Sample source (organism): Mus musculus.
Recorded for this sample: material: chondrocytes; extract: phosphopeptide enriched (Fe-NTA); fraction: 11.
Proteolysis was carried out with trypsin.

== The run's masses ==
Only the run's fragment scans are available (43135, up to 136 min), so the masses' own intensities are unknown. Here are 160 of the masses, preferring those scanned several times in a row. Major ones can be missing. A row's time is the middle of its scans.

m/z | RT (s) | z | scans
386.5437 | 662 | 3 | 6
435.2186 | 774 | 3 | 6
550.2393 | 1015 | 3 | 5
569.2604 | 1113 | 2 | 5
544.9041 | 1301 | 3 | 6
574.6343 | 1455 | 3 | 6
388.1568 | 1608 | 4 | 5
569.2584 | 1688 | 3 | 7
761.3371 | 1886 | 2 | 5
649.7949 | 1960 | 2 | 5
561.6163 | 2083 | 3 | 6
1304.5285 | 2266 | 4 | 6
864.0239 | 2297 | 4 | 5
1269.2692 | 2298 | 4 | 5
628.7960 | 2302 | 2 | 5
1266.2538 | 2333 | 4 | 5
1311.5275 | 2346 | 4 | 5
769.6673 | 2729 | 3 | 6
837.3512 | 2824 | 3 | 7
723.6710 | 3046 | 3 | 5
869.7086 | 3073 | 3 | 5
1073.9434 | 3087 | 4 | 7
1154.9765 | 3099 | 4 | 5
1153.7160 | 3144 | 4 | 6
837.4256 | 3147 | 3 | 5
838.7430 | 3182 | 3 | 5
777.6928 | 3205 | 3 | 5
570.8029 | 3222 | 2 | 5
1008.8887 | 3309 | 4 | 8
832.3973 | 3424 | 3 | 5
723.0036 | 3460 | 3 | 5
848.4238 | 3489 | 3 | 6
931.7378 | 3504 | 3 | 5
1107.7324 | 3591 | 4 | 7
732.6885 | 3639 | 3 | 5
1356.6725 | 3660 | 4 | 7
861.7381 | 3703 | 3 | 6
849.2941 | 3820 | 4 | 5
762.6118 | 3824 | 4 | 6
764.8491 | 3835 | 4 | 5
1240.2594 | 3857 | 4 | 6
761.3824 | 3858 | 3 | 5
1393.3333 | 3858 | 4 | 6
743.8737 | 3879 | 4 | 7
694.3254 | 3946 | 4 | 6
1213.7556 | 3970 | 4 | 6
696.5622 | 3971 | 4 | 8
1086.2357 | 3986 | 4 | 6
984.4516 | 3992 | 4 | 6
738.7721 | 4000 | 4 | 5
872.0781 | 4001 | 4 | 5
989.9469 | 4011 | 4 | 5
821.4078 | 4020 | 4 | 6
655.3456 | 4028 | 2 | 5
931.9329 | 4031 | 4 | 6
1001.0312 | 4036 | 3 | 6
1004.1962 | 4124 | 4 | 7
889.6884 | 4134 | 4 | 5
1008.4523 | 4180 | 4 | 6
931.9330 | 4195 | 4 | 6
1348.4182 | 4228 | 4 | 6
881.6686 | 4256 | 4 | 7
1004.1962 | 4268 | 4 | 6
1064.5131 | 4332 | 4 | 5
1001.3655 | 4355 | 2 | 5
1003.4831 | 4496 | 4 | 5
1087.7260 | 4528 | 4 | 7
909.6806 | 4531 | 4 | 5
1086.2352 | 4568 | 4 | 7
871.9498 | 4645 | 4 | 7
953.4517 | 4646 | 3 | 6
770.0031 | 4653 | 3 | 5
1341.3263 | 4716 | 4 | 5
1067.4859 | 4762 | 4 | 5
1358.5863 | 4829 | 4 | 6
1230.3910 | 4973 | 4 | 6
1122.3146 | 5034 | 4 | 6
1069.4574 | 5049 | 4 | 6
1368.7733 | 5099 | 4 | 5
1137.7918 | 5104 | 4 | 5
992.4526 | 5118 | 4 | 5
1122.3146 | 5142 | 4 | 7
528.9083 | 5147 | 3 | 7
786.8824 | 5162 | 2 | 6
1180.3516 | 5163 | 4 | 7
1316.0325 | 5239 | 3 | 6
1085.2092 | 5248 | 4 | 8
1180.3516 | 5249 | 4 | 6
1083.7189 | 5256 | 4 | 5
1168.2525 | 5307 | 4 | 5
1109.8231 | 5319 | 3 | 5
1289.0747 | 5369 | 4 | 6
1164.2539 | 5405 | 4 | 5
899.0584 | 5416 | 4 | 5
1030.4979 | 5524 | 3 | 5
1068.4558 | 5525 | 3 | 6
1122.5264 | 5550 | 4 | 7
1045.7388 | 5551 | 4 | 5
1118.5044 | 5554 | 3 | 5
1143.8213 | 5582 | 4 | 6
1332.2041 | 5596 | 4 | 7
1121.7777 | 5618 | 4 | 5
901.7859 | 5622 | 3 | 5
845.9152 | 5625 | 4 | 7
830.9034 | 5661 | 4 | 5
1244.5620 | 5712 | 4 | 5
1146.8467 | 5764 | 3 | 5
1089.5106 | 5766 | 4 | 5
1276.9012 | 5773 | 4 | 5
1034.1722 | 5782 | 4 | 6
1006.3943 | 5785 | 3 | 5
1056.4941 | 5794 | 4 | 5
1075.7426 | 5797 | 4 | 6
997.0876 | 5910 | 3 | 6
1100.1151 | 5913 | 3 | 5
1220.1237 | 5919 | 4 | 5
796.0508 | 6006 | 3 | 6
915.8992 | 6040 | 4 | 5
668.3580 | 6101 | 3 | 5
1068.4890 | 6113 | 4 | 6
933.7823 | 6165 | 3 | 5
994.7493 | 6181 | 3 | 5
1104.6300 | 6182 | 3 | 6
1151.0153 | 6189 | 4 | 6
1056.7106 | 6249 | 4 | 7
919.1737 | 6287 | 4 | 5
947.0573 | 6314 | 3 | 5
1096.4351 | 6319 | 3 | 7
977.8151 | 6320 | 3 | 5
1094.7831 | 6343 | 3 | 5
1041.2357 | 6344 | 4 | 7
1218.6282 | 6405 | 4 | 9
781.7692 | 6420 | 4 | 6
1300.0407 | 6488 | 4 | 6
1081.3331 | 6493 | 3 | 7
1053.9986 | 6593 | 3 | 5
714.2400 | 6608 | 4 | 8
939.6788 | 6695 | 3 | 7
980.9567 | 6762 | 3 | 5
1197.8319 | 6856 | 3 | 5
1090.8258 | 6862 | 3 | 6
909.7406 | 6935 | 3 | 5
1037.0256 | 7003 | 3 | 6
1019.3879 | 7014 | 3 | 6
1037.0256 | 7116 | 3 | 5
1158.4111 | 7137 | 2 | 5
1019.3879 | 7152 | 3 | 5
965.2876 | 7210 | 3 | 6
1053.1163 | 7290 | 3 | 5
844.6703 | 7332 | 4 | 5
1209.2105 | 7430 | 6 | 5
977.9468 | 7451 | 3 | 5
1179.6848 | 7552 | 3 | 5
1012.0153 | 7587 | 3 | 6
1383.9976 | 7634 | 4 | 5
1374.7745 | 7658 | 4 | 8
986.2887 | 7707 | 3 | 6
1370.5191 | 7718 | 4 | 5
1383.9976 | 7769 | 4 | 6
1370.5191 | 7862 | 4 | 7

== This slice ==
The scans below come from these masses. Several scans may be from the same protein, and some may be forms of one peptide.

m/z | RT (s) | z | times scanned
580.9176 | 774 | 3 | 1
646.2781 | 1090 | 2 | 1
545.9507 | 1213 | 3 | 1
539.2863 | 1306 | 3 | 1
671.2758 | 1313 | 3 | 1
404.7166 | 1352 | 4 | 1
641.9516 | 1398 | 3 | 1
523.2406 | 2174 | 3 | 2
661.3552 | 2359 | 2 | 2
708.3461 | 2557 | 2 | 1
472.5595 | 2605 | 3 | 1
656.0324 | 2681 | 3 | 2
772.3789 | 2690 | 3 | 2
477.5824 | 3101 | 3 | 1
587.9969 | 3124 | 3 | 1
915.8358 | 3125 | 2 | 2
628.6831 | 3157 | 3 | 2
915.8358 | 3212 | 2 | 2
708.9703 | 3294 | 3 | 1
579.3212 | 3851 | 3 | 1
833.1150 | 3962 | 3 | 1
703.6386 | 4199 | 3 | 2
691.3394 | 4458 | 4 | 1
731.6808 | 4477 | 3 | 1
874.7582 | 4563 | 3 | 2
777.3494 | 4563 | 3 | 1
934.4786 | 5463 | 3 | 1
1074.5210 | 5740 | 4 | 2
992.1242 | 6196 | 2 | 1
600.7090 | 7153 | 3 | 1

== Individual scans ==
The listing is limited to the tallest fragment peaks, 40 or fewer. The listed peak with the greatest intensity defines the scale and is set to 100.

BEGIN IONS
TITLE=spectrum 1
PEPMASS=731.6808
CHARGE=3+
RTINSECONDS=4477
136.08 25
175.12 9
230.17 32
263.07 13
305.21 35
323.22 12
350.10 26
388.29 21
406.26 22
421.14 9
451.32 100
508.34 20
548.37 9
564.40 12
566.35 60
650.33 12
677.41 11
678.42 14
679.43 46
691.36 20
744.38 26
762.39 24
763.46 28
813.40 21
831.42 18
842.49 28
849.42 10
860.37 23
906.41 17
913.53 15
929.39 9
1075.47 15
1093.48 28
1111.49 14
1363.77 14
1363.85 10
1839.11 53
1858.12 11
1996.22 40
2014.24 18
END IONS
Peak assignments:
y1: 451.32
y2: 566.35
y3: 679.43
cleaved tag: 305.21
y4: 842.49
int SM[Oxidation]D: 350.10
Imm-Y: 136.08
b5-H3PO4: 762.39
b5: 860.37
b1: 406.26
b4-H3PO4: 691.36
y5: 913.53
b8-H3PO4: 1111.49
int M[Oxidation]D: 263.07
b6-H3PO4: 849.42
b6-H2O: 929.39
int ASM[Oxidation]D: 421.14
Proposed sequence: [TMTpro]-TSS[Phospho]EASM[Oxidation]DAAYLDK[TMTpro]
Match confidence: toss-up, 60%
Not ruled out: [TMTpro]-TS[Phospho]SEASM[Oxidation]DAAYLDK[TMTpro] [toss-up, 40%]
Protein: ORC ubiquitin ligase 1 (Obi1, Q8K2Y0)

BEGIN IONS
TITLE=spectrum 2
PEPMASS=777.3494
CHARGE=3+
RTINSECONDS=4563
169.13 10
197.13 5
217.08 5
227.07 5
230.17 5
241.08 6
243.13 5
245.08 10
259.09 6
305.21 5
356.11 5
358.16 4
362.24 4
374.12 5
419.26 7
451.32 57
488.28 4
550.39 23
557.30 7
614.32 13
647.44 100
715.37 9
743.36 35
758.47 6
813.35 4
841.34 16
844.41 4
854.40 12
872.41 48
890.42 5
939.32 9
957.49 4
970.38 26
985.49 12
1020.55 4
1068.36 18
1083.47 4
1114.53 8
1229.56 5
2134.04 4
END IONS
Peak assignments:
y3: 647.44
y1: 451.32
b7-H3PO4: 970.38
y2: 550.39
b7: 1068.36
b6-H3PO4: 841.34
int PV-CO: 169.13
int ED: 245.08
b6: 939.32
b2: 419.26
y4-H2O: 758.47
int EE-H2O: 241.08
int EE: 259.09
int ED-CO: 217.08
int PV: 197.13
int EDE: 374.12
int ED-H2O: 227.07
int EDE-H2O: 356.11
int EL: 243.13
cleaved tag: 305.21
b8-H3PO4: 1083.47
int LED: 358.16
b1: 362.24
b3-H3PO4: 488.28
y6: 1020.55
Proposed sequence: [TMTpro]-GGS[Phospho]S[Phospho]GEELEDEEPVK[TMTpro]
Match confidence: near certain, 99%
Protein: Hepatoma-derived growth factor-related protein 2 (Hdgfl2, Q3UMU9)

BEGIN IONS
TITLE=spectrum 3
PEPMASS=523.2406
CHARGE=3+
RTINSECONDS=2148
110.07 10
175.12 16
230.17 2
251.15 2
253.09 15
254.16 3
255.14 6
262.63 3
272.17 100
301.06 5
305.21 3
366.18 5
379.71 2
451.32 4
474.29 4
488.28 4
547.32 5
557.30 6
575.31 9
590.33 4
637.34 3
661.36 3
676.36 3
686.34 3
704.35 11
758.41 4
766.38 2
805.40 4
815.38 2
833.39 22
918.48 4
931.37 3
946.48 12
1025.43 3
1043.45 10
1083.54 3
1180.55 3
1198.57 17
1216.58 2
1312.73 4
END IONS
Peak assignments:
y2: 272.17
b6-H3PO4: 833.39
b9-H3PO4: 1198.57
y1: 175.12
int HD: 253.09
b7-H3PO4: 946.48
b5-H3PO4: 704.35
Imm-H: 110.07
b4-H3PO4: 575.31
y2-NH3: 255.14
int LHD: 366.18
b3-H3PO4: 488.28
b8-H3PO4: 1083.54
b6: 931.37
y5: 637.34
y2-H2O: 254.16
y4^2: 262.63
cleaved tag: 305.21
y6: 766.38
int LH: 251.15
Proposed sequence: [TMTpro]-GGS[Phospho]SEELHDPR
Match confidence: likely, 80%
Not ruled out: [TMTpro]-GGSS[Phospho]EELHDPR [long shot, 20%]
Protein: a variant or close relative of Hepatoma-derived growth factor-related protein 2 (Hdgfl2, Q3UMU9)

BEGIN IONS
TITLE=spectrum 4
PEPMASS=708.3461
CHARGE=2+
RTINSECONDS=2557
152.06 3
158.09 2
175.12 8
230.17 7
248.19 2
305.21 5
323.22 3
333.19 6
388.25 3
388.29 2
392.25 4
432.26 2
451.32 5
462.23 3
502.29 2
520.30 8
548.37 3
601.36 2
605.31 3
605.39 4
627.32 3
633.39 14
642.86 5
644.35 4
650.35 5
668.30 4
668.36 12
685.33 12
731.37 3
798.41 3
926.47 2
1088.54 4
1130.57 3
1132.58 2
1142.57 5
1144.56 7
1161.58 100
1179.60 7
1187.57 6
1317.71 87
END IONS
Peak assignments:
b3: 633.39
y7-H3PO4: 685.33
b2: 520.30
y1: 175.12
y3: 333.19
cleaved tag: 305.21
b1: 392.25
a3: 605.39
y8-H3PO4: 798.41
y4: 462.23
y9-H3PO4: 926.47
b2-H2O: 502.29
y1-NH3: 158.09
Proposed sequence: [TMTpro]-SQLPGS[Phospho]ESAR
Match confidence: near certain, 99%
Protein: Hepatoma-derived growth factor-related protein 2 (Hdgfl2, Q3UMU9)

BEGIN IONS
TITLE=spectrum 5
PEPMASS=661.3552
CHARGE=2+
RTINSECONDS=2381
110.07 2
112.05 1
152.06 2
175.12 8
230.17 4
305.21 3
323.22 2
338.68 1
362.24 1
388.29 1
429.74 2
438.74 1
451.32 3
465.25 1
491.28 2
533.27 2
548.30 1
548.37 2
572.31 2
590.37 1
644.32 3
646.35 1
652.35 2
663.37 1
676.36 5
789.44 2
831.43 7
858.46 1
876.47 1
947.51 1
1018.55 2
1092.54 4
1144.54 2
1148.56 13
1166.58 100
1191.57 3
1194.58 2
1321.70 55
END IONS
Peak assignments:
p: 1321.70
y1: 175.12
y8: 831.43
b4: 676.36
cleaved tag: 305.21
b5: 789.44
b2: 491.28
p-H2O^2: 652.35
y5: 533.27
b8: 1018.55
b6: 876.47
y6: 646.35
b7: 947.51
b1: 362.24
b3: 548.30
b6-H2O: 858.46
Proposed sequence: [TMTpro]-GEGQLSAAER
Match confidence: very likely, 90%
Protein: Elongation factor 2 (Eef2, P58252)

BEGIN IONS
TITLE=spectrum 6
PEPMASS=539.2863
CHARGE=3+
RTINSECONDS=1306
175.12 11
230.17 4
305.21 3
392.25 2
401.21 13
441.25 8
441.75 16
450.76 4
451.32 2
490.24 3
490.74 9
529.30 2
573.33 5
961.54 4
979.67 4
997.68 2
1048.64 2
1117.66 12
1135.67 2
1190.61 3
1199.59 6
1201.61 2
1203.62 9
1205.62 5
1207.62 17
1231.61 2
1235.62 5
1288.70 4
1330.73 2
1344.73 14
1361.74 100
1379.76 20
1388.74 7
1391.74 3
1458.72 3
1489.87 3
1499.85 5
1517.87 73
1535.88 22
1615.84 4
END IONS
Peak assignments:
y3: 401.21
b5-H3PO4: 1117.66
y1: 175.12
p: 1615.84
cleaved tag: 305.21
b1: 392.25
b4: 1048.64
b2: 529.30
Proposed sequence: [TMTpro]-SHSK[TMTpro]S[Phospho]PER
Match confidence: very likely, 90%
Protein: Pre-mRNA-splicing factor 38A (Prpf38a, Q4FK66)

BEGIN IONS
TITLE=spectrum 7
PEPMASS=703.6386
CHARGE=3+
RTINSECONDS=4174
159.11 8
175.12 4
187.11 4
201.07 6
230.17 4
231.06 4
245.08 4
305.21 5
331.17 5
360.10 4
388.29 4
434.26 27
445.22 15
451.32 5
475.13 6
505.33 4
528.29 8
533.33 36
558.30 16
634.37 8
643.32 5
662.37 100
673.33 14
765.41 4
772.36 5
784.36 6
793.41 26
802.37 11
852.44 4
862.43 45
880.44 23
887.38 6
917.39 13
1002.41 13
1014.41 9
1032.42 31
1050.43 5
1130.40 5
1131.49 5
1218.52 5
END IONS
Peak assignments:
b3: 662.37
b5-H2O: 862.43
b2: 533.33
y9-H3PO4: 1032.42
b1: 434.26
b4: 793.41
b5: 880.44
y5-H3PO4: 558.30
y4-H3PO4: 445.22
y6-H3PO4: 673.33
y8-H3PO4: 917.39
y7-H3PO4: 802.37
a3: 634.37
int SV-CO: 159.11
int DDED: 475.13
cleaved tag: 305.21
y9: 1130.40
y10-H3PO4: 1131.49
y11-H3PO4: 1218.52
y3-H3PO4: 331.17
int DDE: 360.10
int SV: 187.11
a5: 852.44
y1: 175.12
int DE: 245.08
int DD: 231.06
a4: 765.41
a2: 505.33
Proposed sequence: [TMTpro]-EVEMSVDDEDINS[Phospho]SR
Match confidence: toss-up, 55%
Not ruled out: [TMTpro]-EVEMSVDDEDINSS[Phospho]R [toss-up, 45%]
Protein: Anillin (Anln, Q8K298)

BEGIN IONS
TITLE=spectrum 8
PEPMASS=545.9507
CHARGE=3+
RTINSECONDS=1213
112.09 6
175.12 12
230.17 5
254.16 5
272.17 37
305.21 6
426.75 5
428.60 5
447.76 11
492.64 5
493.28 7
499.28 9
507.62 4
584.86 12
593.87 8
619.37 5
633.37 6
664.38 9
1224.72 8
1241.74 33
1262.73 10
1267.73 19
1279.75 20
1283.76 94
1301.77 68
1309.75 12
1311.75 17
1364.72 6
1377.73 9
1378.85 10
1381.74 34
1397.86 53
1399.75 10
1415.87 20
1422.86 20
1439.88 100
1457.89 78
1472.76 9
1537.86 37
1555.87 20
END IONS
Peak assignments:
y2: 272.17
y1: 175.12
Imm-R-NH3: 112.09
cleaved tag: 305.21
y2-H2O: 254.16
Proposed sequence: [TMTpro]-HRS[Phospho]K[TMTpro]S[Phospho]PR
Match confidence: very likely, 90%
Protein: Pre-mRNA-splicing factor 38A (Prpf38a, Q4FK66)

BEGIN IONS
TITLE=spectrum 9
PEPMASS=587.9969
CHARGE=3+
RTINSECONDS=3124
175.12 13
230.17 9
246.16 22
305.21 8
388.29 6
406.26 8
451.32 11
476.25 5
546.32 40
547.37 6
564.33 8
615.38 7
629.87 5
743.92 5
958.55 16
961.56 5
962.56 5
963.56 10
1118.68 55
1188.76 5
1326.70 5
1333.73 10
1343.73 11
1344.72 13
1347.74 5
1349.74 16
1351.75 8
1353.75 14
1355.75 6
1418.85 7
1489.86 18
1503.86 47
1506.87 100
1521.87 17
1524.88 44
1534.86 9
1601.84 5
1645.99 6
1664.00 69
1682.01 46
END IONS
Peak assignments:
y7: 1118.68
b3-H3PO4: 546.32
y2: 246.16
y1: 175.12
cleaved tag: 305.21
b1: 406.26
b8-H3PO4: 1418.85
y4: 476.25
y9-H3PO4^2: 629.87
b6-H3PO4: 1188.76
Proposed sequence: [TMTpro]-TAS[Phospho]PLK[TMTpro]TEAR
Match confidence: near certain, 99%
Protein: Anillin (Anln, Q8K298)

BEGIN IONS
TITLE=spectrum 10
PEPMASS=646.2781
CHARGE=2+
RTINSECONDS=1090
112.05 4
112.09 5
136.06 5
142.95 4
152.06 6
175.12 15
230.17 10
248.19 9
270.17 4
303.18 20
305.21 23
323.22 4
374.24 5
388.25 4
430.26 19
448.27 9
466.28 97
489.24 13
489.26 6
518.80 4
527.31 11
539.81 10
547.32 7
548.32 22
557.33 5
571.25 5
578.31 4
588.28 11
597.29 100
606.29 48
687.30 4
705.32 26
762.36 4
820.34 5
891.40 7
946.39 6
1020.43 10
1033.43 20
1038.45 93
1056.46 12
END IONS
Peak assignments:
p-H3PO4^2: 597.29
y6: 705.32
cleaved tag: 305.21
y2: 303.18
y1: 175.12
y4: 489.24
b6-H3PO4: 891.40
b2-H3PO4: 489.26
y7: 820.34
Imm-R-NH3: 112.09
b5-H3PO4: 762.36
y6-H2O: 687.30
Proposed sequence: [TMTpro]-S[Phospho]DSEGEQR
Match confidence: near certain, 99%
Protein: Splicing factor Cactin (Cactin, Q9CS00)

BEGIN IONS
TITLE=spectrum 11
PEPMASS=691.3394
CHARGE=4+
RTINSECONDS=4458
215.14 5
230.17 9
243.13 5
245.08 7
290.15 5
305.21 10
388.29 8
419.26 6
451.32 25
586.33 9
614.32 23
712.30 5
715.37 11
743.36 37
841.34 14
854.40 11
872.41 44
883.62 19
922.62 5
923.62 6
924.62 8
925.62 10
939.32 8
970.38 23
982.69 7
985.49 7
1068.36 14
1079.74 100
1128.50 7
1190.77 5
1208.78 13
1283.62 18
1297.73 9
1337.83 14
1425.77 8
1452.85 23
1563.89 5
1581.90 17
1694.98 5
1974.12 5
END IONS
Against scan 2, the neutral mass is about 432.30 Da heavier. Recurring here: scan 2's b2, b6, b7 and y1. Shifted by that mass: scan 2's y2 to 982.69 (y3 here), y3 to 1079.74 (y4 here), y6 to 1452.85 (y7 here).
Peak assignments:
y4: 1079.74
y1: 451.32
b7-H3PO4: 970.38
y7: 1452.85
y2: 883.62
y8: 1581.90
b7: 1068.36
b6-H3PO4: 841.34
y6: 1337.83
y5: 1208.78
cleaved tag: 305.21
b6: 939.32
int ED: 245.08
y3: 982.69
b2: 419.26
b5-H3PO4: 712.30
y8-H2O: 1563.89
y5-H2O: 1190.77
y9: 1694.98
int EL-CO: 215.14
int EL: 243.13
Proposed sequence: [TMTpro]-GGS[Phospho]S[Phospho]GEELEDEEPVK[TMTpro]K[TMTpro]
Match confidence: near certain, 99%
Protein: Hepatoma-derived growth factor-related protein 2 (Hdgfl2, Q3UMU9)

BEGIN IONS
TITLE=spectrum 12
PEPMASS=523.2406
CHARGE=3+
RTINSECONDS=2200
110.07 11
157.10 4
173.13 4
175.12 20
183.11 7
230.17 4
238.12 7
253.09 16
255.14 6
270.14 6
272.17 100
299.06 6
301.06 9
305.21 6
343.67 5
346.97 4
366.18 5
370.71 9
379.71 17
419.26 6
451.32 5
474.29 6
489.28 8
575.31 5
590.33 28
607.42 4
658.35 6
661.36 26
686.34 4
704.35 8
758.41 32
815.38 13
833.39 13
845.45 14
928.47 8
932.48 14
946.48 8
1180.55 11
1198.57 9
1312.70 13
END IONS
Peak assignments:
y2: 272.17
y1: 175.12
b6-H3PO4: 833.39
Imm-H: 110.07
b9-H3PO4: 1198.57
b5-H3PO4: 704.35
b7-H3PO4: 946.48
cleaved tag: 305.21
b2: 419.26
y2-NH3: 255.14
b4-H3PO4: 575.31
int LHD: 366.18
Proposed sequence: [TMTpro]-GGSS[Phospho]EELHDPR
Match confidence: likely, 65%
Not ruled out: [TMTpro]-GGS[Phospho]SEELHDPR [long shot, 30%]
Protein: a variant or close relative of Hepatoma-derived growth factor-related protein 2 (Hdgfl2, Q3UMU9)

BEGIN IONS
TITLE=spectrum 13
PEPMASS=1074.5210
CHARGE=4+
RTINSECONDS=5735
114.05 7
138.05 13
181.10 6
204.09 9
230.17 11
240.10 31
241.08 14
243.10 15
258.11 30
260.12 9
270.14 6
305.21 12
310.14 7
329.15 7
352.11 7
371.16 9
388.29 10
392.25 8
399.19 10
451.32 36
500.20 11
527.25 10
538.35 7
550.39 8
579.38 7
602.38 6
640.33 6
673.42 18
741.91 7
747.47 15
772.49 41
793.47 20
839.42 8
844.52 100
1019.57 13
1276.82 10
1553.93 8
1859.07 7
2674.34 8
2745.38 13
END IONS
Peak assignments:
y5: 844.52
y1: 451.32
b2: 243.10
y4: 747.47
cleaved tag: 305.21
b4: 500.20
int PTAEQ: 527.25
int EPTA: 399.19
y6: 1276.82
b3: 371.16
y8: 1553.93
y11-H3PO4: 1859.07
b1: 114.05
y2: 579.38
int AEQ: 329.15
int PTAEQL: 640.33
int PTA: 270.14
Proposed sequence: [Acetyl]-AEQEPTAEQLAQIAAENEEDEHS[Phospho]VNYK[TMTpro]PPAQK[TMTpro]
Match confidence: likely, 65%
Not ruled out: [Acetyl]-AEQEPT[Phospho]AEQLAQIAAENEEDEHSVNYK[TMTpro]PPAQK[TMTpro] [long shot, 25%]
Protein: Rho GDP-dissociation inhibitor 1 (Arhgdia, Q99PT1)

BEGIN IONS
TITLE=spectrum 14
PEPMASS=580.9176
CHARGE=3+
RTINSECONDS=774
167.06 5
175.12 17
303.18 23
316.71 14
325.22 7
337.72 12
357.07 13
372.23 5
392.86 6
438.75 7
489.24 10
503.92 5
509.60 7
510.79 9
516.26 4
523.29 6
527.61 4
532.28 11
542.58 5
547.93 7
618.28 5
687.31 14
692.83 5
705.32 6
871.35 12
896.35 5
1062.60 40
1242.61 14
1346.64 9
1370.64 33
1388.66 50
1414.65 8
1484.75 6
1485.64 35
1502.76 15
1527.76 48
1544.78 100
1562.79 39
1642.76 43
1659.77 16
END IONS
Compared with scan 10, this peptide measures about 449.19 Da heavier. Recurring here: that scan's y1, y2 and y4.
Peak assignments:
y2: 303.18
y1: 175.12
y6-H3PO4: 687.31
b3^2: 337.72
y4: 489.24
y5: 618.28
b4-H3PO4^2: 372.23
Proposed sequence: [TMTpro]-GRRS[Phospho]DS[Phospho]EGEQR
Match confidence: very likely, 90%
Protein: Splicing factor Cactin (Cactin, Q9CS00)

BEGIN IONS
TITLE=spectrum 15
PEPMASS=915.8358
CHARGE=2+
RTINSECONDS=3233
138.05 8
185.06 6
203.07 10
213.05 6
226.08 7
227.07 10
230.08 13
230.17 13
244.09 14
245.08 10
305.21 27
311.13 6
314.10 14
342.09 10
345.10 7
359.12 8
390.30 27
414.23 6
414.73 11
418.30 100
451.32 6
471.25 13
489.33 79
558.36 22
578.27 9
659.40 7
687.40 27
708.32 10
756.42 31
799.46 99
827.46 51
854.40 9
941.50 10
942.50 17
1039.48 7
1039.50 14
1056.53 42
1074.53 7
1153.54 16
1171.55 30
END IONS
Peak assignments:
b1: 418.30
b2: 489.33
a1: 390.30
b4-H3PO4: 687.40
cleaved tag: 305.21
b3-H3PO4: 558.36
y2-H2O: 203.07
b5-H3PO4: 854.40
int DNE: 359.12
b7-H3PO4: 1039.48
int NDD: 345.10
Proposed sequence: [TMTpro]-LAS[Phospho]ES[Phospho]ANDDNEDS
Match confidence: likely, 75%
Not ruled out: [TMTpro]-LAS[Phospho]ESANDDNEDS[Phospho] [long shot, 20%]
Protein: Hepatoma-derived growth factor-related protein 2 (Hdgfl2, Q3UMU9)

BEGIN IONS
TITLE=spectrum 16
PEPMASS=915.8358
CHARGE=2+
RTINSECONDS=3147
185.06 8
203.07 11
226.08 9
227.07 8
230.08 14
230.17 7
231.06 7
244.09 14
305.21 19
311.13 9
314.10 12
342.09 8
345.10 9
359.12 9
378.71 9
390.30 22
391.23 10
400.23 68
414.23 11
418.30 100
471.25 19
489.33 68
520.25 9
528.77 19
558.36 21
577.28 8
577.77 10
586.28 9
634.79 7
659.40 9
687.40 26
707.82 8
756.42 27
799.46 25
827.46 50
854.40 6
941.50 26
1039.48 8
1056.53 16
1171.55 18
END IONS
Peak assignments:
b1: 418.30
b2: 489.33
b4-H3PO4: 687.40
a1: 390.30
b3-H3PO4: 558.36
cleaved tag: 305.21
y2-H2O: 203.07
int NDD: 345.10
int DNE: 359.12
b7-H3PO4: 1039.48
b5-H3PO4: 854.40
Proposed sequence: [TMTpro]-LAS[Phospho]ES[Phospho]ANDDNEDS
Match confidence: very likely, 95%
Protein: Hepatoma-derived growth factor-related protein 2 (Hdgfl2, Q3UMU9)

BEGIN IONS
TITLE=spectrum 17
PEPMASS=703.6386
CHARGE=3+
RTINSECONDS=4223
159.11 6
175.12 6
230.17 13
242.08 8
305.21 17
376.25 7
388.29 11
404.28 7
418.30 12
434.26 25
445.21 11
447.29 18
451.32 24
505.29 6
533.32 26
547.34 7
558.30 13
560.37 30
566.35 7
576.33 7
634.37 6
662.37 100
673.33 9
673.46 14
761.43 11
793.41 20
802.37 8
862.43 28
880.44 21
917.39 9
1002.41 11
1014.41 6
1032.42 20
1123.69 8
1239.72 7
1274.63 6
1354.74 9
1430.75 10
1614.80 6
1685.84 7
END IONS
Peak assignments:
b3: 662.37
b5-H2O: 862.43
b2: 533.32
b1: 434.26
b5: 880.44
b4: 793.41
y9-H3PO4: 1032.42
cleaved tag: 305.21
y5-H3PO4: 558.30
y4-H3PO4: 445.21
y8-H3PO4: 917.39
y6-H3PO4: 673.33
y7-H3PO4: 802.37
a3: 634.37
y1: 175.12
Proposed sequence: [TMTpro]-EVEMSVDDEDINSS[Phospho]R
Match confidence: toss-up, 50%
Not ruled out: [TMTpro]-EVEMSVDDEDINS[Phospho]SR [toss-up, 50%]
Protein: Anillin (Anln, Q8K298)

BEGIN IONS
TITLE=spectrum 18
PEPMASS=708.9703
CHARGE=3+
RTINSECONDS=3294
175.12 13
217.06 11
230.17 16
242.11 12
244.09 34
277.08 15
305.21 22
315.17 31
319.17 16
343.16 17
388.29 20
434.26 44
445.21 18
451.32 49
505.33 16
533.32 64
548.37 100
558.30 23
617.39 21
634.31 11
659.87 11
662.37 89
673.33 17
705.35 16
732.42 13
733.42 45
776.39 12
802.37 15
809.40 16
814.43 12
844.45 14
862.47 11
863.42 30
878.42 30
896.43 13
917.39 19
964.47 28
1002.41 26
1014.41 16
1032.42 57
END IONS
Peak assignments:
b3: 662.37
b2: 533.32
y9-H3PO4: 1032.42
b1: 434.26
int INS: 315.17
b5-H2O: 878.42
y5-H3PO4: 558.30
cleaved tag: 305.21
y8-H3PO4: 917.39
y4-H3PO4: 445.21
int DIN: 343.16
y6-H3PO4: 673.33
b4: 809.40
a2: 505.33
y7-H3PO4: 802.37
int EM[Oxidation]: 277.08
y1: 175.12
b5: 896.43
Proposed sequence: [TMTpro]-EVEM[Oxidation]SVDDEDINSS[Phospho]R
Match confidence: toss-up, 60%
Not ruled out: [TMTpro]-EVEM[Oxidation]SVDDEDINS[Phospho]SR [toss-up, 40%]
Protein: Anillin (Anln, Q8K298)

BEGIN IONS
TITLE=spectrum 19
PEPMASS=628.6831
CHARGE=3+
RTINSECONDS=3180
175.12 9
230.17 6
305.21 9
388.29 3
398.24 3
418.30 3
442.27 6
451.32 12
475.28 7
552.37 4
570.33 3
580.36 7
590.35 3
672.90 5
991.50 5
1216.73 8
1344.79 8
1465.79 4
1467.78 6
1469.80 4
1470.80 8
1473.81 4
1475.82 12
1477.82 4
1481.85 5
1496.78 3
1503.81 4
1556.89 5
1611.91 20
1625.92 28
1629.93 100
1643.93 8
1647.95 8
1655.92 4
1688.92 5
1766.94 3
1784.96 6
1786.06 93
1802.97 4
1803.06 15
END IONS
Peak assignments:
cleaved tag: 305.21
y1: 175.12
y8-H3PO4: 1216.73
y9-H3PO4: 1344.79
b1: 442.27
y9-H3PO4^2: 672.90
b2: 570.33
Proposed sequence: [TMTpro]-HQAS[Phospho]INELK[TMTpro]R
Match confidence: very likely, 90%
Protein: Band 4.1-like protein 1 (Epb41l1, Q9Z2H5)

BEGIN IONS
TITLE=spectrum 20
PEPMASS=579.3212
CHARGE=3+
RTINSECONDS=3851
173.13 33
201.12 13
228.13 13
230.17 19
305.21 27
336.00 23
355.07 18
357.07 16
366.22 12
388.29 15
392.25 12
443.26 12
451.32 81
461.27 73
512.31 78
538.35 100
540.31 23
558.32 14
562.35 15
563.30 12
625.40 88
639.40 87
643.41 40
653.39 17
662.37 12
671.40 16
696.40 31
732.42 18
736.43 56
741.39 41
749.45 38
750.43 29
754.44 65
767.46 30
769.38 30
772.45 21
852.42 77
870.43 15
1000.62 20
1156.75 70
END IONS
Peak assignments:
y2: 538.35
y3: 639.40
y1: 451.32
b5-H2O: 852.42
b2-H3PO4: 461.27
a4: 741.39
y4-H2O: 749.45
int TV-CO: 173.13
b4: 769.38
y4: 767.46
y4-NH3: 750.43
cleaved tag: 305.21
b5-H3PO4: 772.45
b4-H3PO4: 671.40
b5: 870.43
b3-H3PO4: 558.32
int TV: 201.12
int VQ: 228.13
b1: 392.25
Proposed sequence: [TMTpro]-SS[Phospho]PITVQTSK[TMTpro]
Match confidence: near certain, 99%
Protein: Integrator complex subunit 12 (Ints12, Q9D168)

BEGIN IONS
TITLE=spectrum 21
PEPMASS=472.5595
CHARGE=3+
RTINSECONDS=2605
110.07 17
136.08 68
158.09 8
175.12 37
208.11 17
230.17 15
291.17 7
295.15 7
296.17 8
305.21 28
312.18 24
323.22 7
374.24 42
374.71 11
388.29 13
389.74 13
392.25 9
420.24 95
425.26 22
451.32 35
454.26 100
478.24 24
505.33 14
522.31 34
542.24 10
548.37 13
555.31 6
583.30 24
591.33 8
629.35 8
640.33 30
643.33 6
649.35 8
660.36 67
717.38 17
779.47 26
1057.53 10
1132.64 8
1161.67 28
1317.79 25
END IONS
Peak assignments:
b1: 420.24
Imm-Y: 136.08
y1: 175.12
y4: 522.31
b3: 640.33
cleaved tag: 305.21
y2: 312.18
b2: 583.30
y3: 425.26
Imm-H: 110.07
a1: 392.25
y5-H3PO4^2: 296.17
y1-NH3: 158.09
y5-H3PO4: 591.33
y2-NH3: 295.15
a2: 555.31
Proposed sequence: [TMTpro]-DYGSS[Phospho]PLHR
Match confidence: near certain, 98%
Protein: Polypyrimidine tract-binding protein 1 (Ptbp1, P17225)

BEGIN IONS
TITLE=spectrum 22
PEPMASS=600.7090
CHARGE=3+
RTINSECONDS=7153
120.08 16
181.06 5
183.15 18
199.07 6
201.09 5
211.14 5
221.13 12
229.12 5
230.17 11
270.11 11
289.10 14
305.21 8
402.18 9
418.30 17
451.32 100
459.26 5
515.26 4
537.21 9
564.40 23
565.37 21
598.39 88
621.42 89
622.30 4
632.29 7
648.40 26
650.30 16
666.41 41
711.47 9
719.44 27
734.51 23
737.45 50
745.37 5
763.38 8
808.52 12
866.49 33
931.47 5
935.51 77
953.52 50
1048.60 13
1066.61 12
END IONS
Peak assignments:
y1: 451.32
y3: 621.42
b6-H2O: 935.51
b6: 953.52
b4: 737.45
b3: 666.41
b5: 866.49
b4-H2O: 719.44
b3-H2O: 648.40
y2: 564.40
y4: 734.51
b2: 565.37
b1: 418.30
Imm-F: 120.08
b7-H2O: 1048.60
b7: 1066.61
cleaved tag: 305.21
int AE: 201.09
Proposed sequence: [TMTpro]-LFTAESLIGLK[TMTpro]
Match confidence: near certain, 99%
Protein: Coatomer subunit delta (Arcn1, Q5XJY5)

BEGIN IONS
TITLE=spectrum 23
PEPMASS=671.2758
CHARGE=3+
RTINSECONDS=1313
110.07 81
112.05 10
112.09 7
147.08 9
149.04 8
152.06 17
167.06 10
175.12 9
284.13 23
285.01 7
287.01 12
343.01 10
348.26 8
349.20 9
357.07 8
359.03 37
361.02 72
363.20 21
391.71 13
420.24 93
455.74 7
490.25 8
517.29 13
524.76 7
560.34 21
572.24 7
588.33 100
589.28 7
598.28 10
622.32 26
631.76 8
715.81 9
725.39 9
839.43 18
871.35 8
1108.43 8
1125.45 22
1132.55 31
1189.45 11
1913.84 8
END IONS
Peak assignments:
b3: 588.33
b1: 420.24
Imm-H: 110.07
y2: 284.13
b4^2: 363.20
a3: 560.34
b6: 839.43
b5^2: 391.71
b2: 517.29
y12-H3PO4: 1189.45
b10-H3PO4^2: 598.28
y1: 147.08
b4: 725.39
b8-H3PO4^2: 490.25
y8-CH4SO: 871.35
y5: 572.24
b7^2: 455.74
Proposed sequence: [TMTpro]-DPAHGGAS[Phospho]SEM[Oxidation]SSNHQ
Match confidence: very likely, 90%
Not ruled out: [TMTpro]-DPAHGGASS[Phospho]EM[Oxidation]SSNHQ [long shot, 10%]
Protein: Insulin-like growth factor 2 (Igf2, P09535)

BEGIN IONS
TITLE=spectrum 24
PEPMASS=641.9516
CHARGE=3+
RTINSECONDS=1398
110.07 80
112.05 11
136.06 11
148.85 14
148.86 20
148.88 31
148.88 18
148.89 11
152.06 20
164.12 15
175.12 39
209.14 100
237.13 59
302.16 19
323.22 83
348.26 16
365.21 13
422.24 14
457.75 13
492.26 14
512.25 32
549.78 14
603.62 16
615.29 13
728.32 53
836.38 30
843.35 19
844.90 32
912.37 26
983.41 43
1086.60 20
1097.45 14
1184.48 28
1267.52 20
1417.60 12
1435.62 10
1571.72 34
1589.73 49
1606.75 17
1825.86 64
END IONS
Peak assignments:
Imm-H: 110.07
y6: 728.32
y9-H3PO4: 983.41
y1: 175.12
y4: 512.25
y11-H3PO4: 1184.48
y8-H3PO4: 912.37
y7: 843.35
b5^2: 422.24
y10-H3PO4: 1097.45
b8-H3PO4^2: 549.78
b7-H3PO4^2: 492.26
b4^2: 365.21
b6^2: 457.75
Proposed sequence: [TMTpro]-HVTSNAS[Phospho]DSESSYR
Match confidence: near certain, 99%
Protein: Isoform 2 of Disks large homolog 1 (Dlg1, Q811D0-2) (or a close relative)

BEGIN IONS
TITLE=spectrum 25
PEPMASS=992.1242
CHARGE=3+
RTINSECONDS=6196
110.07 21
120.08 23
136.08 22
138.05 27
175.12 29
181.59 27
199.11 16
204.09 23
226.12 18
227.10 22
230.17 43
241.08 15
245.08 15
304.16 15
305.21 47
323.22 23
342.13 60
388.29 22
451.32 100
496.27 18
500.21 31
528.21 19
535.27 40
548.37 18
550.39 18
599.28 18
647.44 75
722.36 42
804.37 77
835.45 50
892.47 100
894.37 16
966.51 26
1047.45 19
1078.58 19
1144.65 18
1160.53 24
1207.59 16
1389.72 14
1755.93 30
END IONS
Peak assignments:
b7: 892.47
y7: 804.37
b6: 835.45
cleaved tag: 305.21
b5: 722.36
y4: 535.27
y1: 175.12
y11-H3PO4: 1160.53
Imm-Y: 136.08
y10-H3PO4: 1047.45
b9: 1078.58
b10-H2O: 1207.59
b12-CH4SO: 1389.72
Proposed sequence: [TMTpro]-SESGGLGVSM[Oxidation]VEYVLSSS[Phospho]PGDSC[Carbamidomethyl]LR as its M+1 isotope
Match confidence: likely, 65%
Not ruled out: [TMTpro]-SESGGLGVSM[Oxidation]VEYVLSS[Phospho]SPGDSC[Carbamidomethyl]LR as its M+1 isotope [long shot, 15%]; [TMTpro]-SESGGLGVSM[Oxidation]VEYVLS[Phospho]SSPGDSC[Carbamidomethyl]LR as its M+1 isotope [long shot, 10%]
Protein: Pumilio homolog 1 (Pum1, Q80U78)

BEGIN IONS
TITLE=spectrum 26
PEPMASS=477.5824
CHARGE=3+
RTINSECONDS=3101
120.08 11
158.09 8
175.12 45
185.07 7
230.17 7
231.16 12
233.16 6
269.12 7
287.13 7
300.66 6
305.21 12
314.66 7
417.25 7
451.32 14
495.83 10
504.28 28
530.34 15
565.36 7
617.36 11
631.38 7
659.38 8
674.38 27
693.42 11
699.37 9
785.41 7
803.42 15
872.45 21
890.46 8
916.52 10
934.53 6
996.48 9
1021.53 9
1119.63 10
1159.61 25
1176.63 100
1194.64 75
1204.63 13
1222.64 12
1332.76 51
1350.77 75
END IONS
Peak assignments:
y1: 175.12
y4: 504.28
y6: 674.38
y8-H3PO4: 872.45
b2-H3PO4: 530.34
y7: 803.42
b1^2: 231.16
cleaved tag: 305.21
y5: 617.36
b6-H3PO4: 916.52
b6-H2O: 996.48
b3-H3PO4: 659.38
y1-NH3: 158.09
b2^2: 314.66
y7-H2O: 785.41
y3: 417.25
y2-NH3: 287.13
Proposed sequence: [TMTpro]-RS[Phospho]EGLSLER
Match confidence: near certain, 99%
Protein: Hepatoma-derived growth factor-related protein 2 (Hdgfl2, Q3UMU9)

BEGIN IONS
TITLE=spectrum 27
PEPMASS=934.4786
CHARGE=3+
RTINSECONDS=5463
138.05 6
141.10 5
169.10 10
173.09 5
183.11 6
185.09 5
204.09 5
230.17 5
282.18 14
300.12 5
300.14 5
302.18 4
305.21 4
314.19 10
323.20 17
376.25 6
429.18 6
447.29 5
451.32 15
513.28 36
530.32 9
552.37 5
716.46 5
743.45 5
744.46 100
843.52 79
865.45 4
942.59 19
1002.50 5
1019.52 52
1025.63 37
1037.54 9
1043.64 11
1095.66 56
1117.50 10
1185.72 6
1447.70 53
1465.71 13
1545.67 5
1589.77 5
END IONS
Peak assignments:
b5: 744.46
b6: 843.52
y15-H3PO4: 1447.70
y11-H3PO4: 1019.52
b8-H2O: 1025.63
y5: 513.28
b7: 942.59
b8: 1043.64
int AP: 169.10
y11: 1117.50
b3-H2O: 530.32
b10: 1185.72
b1: 376.25
int PAME: 429.18
b2: 447.29
int AP-CO: 141.10
int PAM: 300.14
y15: 1545.67
int PS: 185.09
y17-H3PO4: 1589.77
a5: 716.46
int AT: 173.09
y9-H3PO4: 865.45
cleaved tag: 305.21
Proposed sequence: [TMTpro]-AATPVVVTAAAPAMEPGPSVS[Phospho]PGPSR
Match confidence: likely, 80%
Not ruled out: [TMTpro]-AATPVVVTAAAPAMEPGPS[Phospho]VSPGPSR [long shot, 10%]
Protein: Tripartite motif-containing 35 (Trim35, A0A0R4J031)

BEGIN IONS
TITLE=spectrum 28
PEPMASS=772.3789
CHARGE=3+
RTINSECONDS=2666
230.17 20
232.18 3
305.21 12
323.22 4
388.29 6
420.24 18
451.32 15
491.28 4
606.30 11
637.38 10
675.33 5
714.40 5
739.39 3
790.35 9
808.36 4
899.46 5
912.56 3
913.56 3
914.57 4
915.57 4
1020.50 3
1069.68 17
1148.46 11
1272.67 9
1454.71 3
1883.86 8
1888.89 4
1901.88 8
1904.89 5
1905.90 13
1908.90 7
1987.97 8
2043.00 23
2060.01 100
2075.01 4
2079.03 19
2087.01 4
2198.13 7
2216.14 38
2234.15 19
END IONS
Peak assignments:
b1: 420.24
y4: 1069.68
y1: 451.32
cleaved tag: 305.21
b8-H3PO4: 1148.46
b3: 606.30
y3: 637.38
b5-H3PO4: 790.35
y11-H3PO4^2: 899.46
y7^2: 714.40
b4-H3PO4: 675.33
b2: 491.28
Proposed sequence: [TMTpro]-DADS[Phospho]DENDK[TMTpro]GEK[TMTpro]
Match confidence: near certain, 99%
Protein: Pumilio homolog 1 (Pum1, Q80U78)

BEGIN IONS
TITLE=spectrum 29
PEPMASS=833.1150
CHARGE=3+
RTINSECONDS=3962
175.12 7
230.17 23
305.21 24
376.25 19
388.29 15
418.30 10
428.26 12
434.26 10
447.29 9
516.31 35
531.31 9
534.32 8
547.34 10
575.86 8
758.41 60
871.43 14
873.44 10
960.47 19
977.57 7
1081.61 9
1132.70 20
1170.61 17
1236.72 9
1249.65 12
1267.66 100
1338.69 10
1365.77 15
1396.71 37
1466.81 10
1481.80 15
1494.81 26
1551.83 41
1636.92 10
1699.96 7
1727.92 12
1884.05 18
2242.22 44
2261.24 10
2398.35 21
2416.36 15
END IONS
Peak assignments:
y8: 758.41
b3-H2O: 516.31
cleaved tag: 305.21
b6-H2O: 1132.70
b1: 376.25
y13-H3PO4: 1249.65
y4: 428.26
y9: 873.44
b2: 447.29
b6^2: 575.86
b3: 534.32
y1: 175.12
Proposed sequence: [TMTpro]-AASPSK[TMTpro]PPIS[Phospho]N[Deamidated]ASATPVGR
Match confidence: likely, 80%
Not ruled out: anything else [long shot, 20%]
Protein: Anillin (Anln, Q8K298), if the peptide is right

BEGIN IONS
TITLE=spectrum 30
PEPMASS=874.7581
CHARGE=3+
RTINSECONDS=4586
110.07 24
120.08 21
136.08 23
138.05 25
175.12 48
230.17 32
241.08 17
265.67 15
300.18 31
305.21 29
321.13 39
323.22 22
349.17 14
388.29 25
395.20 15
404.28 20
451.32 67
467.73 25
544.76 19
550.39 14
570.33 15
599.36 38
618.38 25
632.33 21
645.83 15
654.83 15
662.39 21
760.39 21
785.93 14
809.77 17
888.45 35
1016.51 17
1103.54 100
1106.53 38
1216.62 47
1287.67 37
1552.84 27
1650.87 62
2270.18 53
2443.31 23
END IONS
Peak assignments:
y9: 1103.54
y1: 175.12
y10: 1216.62
y11: 1287.67
y7: 888.45
cleaved tag: 305.21
y5: 632.33
y6: 760.39
y8: 1016.51
b10-H3PO4^2: 654.83
b2-H3PO4^2: 265.67
b3-H3PO4^2: 349.17
Proposed sequence: [TMTpro]-S[Phospho]RS[Phospho]PGTATLALSQQQSLQER
Match confidence: very likely, 95%
Protein: Splicing factor Cactin (Cactin, Q9CS00)

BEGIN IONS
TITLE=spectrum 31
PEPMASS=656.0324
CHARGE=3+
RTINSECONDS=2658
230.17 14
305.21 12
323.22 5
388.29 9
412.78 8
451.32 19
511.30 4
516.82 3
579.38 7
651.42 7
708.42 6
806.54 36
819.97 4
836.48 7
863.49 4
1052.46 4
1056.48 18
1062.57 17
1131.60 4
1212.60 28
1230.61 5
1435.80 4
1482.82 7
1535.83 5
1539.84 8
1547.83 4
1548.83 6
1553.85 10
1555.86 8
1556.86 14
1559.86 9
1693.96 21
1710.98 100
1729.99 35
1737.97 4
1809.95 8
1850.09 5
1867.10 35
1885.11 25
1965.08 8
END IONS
Peak assignments:
b2-H3PO4: 806.54
y1: 451.32
y6: 1062.57
cleaved tag: 305.21
y2: 579.38
y4: 836.48
y3: 708.42
y7-H3PO4: 1131.60
b4-H3PO4^2: 516.82
Proposed sequence: [TMTpro]-K[TMTpro]S[Phospho]PEQEQK[TMTpro]
Match confidence: near certain, 99%
Protein: Surfeit locus protein 6 (Surf6, P70279)

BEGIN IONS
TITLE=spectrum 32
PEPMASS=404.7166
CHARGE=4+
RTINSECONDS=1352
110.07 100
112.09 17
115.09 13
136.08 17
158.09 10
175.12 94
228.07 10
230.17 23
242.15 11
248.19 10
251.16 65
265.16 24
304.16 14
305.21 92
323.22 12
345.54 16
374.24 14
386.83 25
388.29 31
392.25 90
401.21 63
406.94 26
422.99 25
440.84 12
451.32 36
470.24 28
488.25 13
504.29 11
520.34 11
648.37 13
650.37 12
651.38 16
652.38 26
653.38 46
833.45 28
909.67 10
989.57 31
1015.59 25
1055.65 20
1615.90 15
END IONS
Same neutral mass as scan 6, in a different charge state. A modification may sit on another residue here, which would move the fragments between the two sites. The peaks in common include scan 6's b1, y1 and y3.
Peak assignments:
Imm-H: 110.07
y1: 175.12
cleaved tag: 305.21
b1: 392.25
y3: 401.21
y6-H3PO4: 989.57
y4-H2O: 470.24
b2^2: 265.16
Imm-R-NH3: 112.09
y2: 304.16
y4: 488.25
int K[TMTpro]S: 520.34
y1-NH3: 158.09
Proposed sequence: [TMTpro]-SHS[Phospho]K[TMTpro]SPER
Match confidence: toss-up, 50%
Not ruled out: [TMTpro]-SHSK[TMTpro]S[Phospho]PER [toss-up, 45%]
Protein: Pre-mRNA-splicing factor 38A (Prpf38a, Q4FK66)

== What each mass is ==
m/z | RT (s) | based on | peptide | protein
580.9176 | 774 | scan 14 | [TMTpro]-GRRS[Phospho]DS[Phospho]EGEQR | Cactin
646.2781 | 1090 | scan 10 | [TMTpro]-S[Phospho]DSEGEQR | Cactin
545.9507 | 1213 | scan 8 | [TMTpro]-HRS[Phospho]K[TMTpro]S[Phospho]PR | Prpf38a
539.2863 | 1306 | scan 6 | [TMTpro]-SHSK[TMTpro]S[Phospho]PER | Prpf38a
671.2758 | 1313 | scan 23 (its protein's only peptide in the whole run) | [TMTpro]-DPAHGGAS[Phospho]SEM[Oxidation]SSNHQ (site uncertain) | Igf2 (rests on one peptide)
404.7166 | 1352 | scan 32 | [TMTpro]-SHS[Phospho]K[TMTpro]SPER (site uncertain) | Prpf38a
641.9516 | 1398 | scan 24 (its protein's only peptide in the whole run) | [TMTpro]-HVTSNAS[Phospho]DSESSYR | Dlg1 (or a close relative) (rests on one peptide)
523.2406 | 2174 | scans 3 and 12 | [TMTpro]-GGS[Phospho]SEELHDPR (site uncertain) | a variant or close relative of Hdgfl2
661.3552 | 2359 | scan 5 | [TMTpro]-GEGQLSAAER | Eef2
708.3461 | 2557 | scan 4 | [TMTpro]-SQLPGS[Phospho]ESAR | Hdgfl2
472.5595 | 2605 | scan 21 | [TMTpro]-DYGSS[Phospho]PLHR | Ptbp1
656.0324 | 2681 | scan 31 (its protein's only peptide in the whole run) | [TMTpro]-K[TMTpro]S[Phospho]PEQEQK[TMTpro] | Surf6 (rests on one peptide)
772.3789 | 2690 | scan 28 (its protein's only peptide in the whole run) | [TMTpro]-DADS[Phospho]DENDK[TMTpro]GEK[TMTpro] | Pum1 (rests on one peptide)
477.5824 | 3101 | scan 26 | [TMTpro]-RS[Phospho]EGLSLER | Hdgfl2
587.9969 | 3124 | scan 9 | [TMTpro]-TAS[Phospho]PLK[TMTpro]TEAR | Anln
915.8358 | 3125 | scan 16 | [TMTpro]-LAS[Phospho]ES[Phospho]ANDDNEDS | Hdgfl2
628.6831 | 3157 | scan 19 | [TMTpro]-HQAS[Phospho]INELK[TMTpro]R | Epb41l1
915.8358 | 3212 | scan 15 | [TMTpro]-LAS[Phospho]ES[Phospho]ANDDNEDS (site uncertain) | Hdgfl2
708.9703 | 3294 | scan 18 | [TMTpro]-EVEM[Oxidation]SVDDEDINSS[Phospho]R (site uncertain) | Anln
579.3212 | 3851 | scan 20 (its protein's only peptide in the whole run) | [TMTpro]-SS[Phospho]PITVQTSK[TMTpro] | Ints12 (rests on one peptide)
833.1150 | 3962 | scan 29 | [TMTpro]-AASPSK[TMTpro]PPIS[Phospho]N[Deamidated]ASATPVGR (uncertain) | Anln, if the peptide is right
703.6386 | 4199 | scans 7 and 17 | [TMTpro]-EVEMSVDDEDINS[Phospho]SR (site uncertain) | Anln
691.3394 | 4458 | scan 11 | [TMTpro]-GGS[Phospho]S[Phospho]GEELEDEEPVK[TMTpro]K[TMTpro] | Hdgfl2
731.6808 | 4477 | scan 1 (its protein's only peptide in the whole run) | [TMTpro]-TSS[Phospho]EASM[Oxidation]DAAYLDK[TMTpro] (site uncertain) | Obi1 (rests on one peptide)
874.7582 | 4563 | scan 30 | [TMTpro]-S[Phospho]RS[Phospho]PGTATLALSQQQSLQER | Cactin
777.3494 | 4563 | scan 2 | [TMTpro]-GGS[Phospho]S[Phospho]GEELEDEEPVK[TMTpro] | Hdgfl2
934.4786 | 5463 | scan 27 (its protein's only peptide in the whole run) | [TMTpro]-AATPVVVTAAAPAMEPGPSVS[Phospho]PGPSR (site uncertain) | Trim35 (rests on one peptide)
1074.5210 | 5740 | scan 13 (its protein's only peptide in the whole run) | [Acetyl]-AEQEPTAEQLAQIAAENEEDEHS[Phospho]VNYK[TMTpro]PPAQK[TMTpro] (site uncertain) | Arhgdia (rests on one peptide)
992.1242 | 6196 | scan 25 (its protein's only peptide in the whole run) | [TMTpro]-SESGGLGVSM[Oxidation]VEYVLSSS[Phospho]PGDSC[Carbamidomethyl]LR as its M+1 isotope (site uncertain) | Pum1 (rests on one peptide)
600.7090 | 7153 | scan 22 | [TMTpro]-LFTAESLIGLK[TMTpro] | Arcn1

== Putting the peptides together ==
- Scans 2, 3, 4, 11, 12, 15, 16 and 26: 6 peptides of Hepatoma-derived growth factor-related protein 2 (Hdgfl2, Q3UMU9) or of its close relatives.
- Scans 6, 8 and 32: 2 peptides of Pre-mRNA-splicing factor 38A (Prpf38a, Q4FK66). These scans cover residues 258-264 and 292-299 of its 312 residues.
- Scans 7, 9, 17 and 18: 2 peptides of Anillin (Anln, Q8K298). These scans cover residues 316-325 and 544-558 of its 1121 residues. Scan 29 may belong here too.
- Scans 10, 14 and 30: 3 peptides of Splicing factor Cactin (Cactin, Q9CS00). These scans cover residues 77-87 and 146-165 of its 772 residues.
- Scans 25 and 28: 2 peptides of Pumilio homolog 1 (Pum1, Q80U78). These scans cover residues 212-236 and 244-255 of its 1189 residues.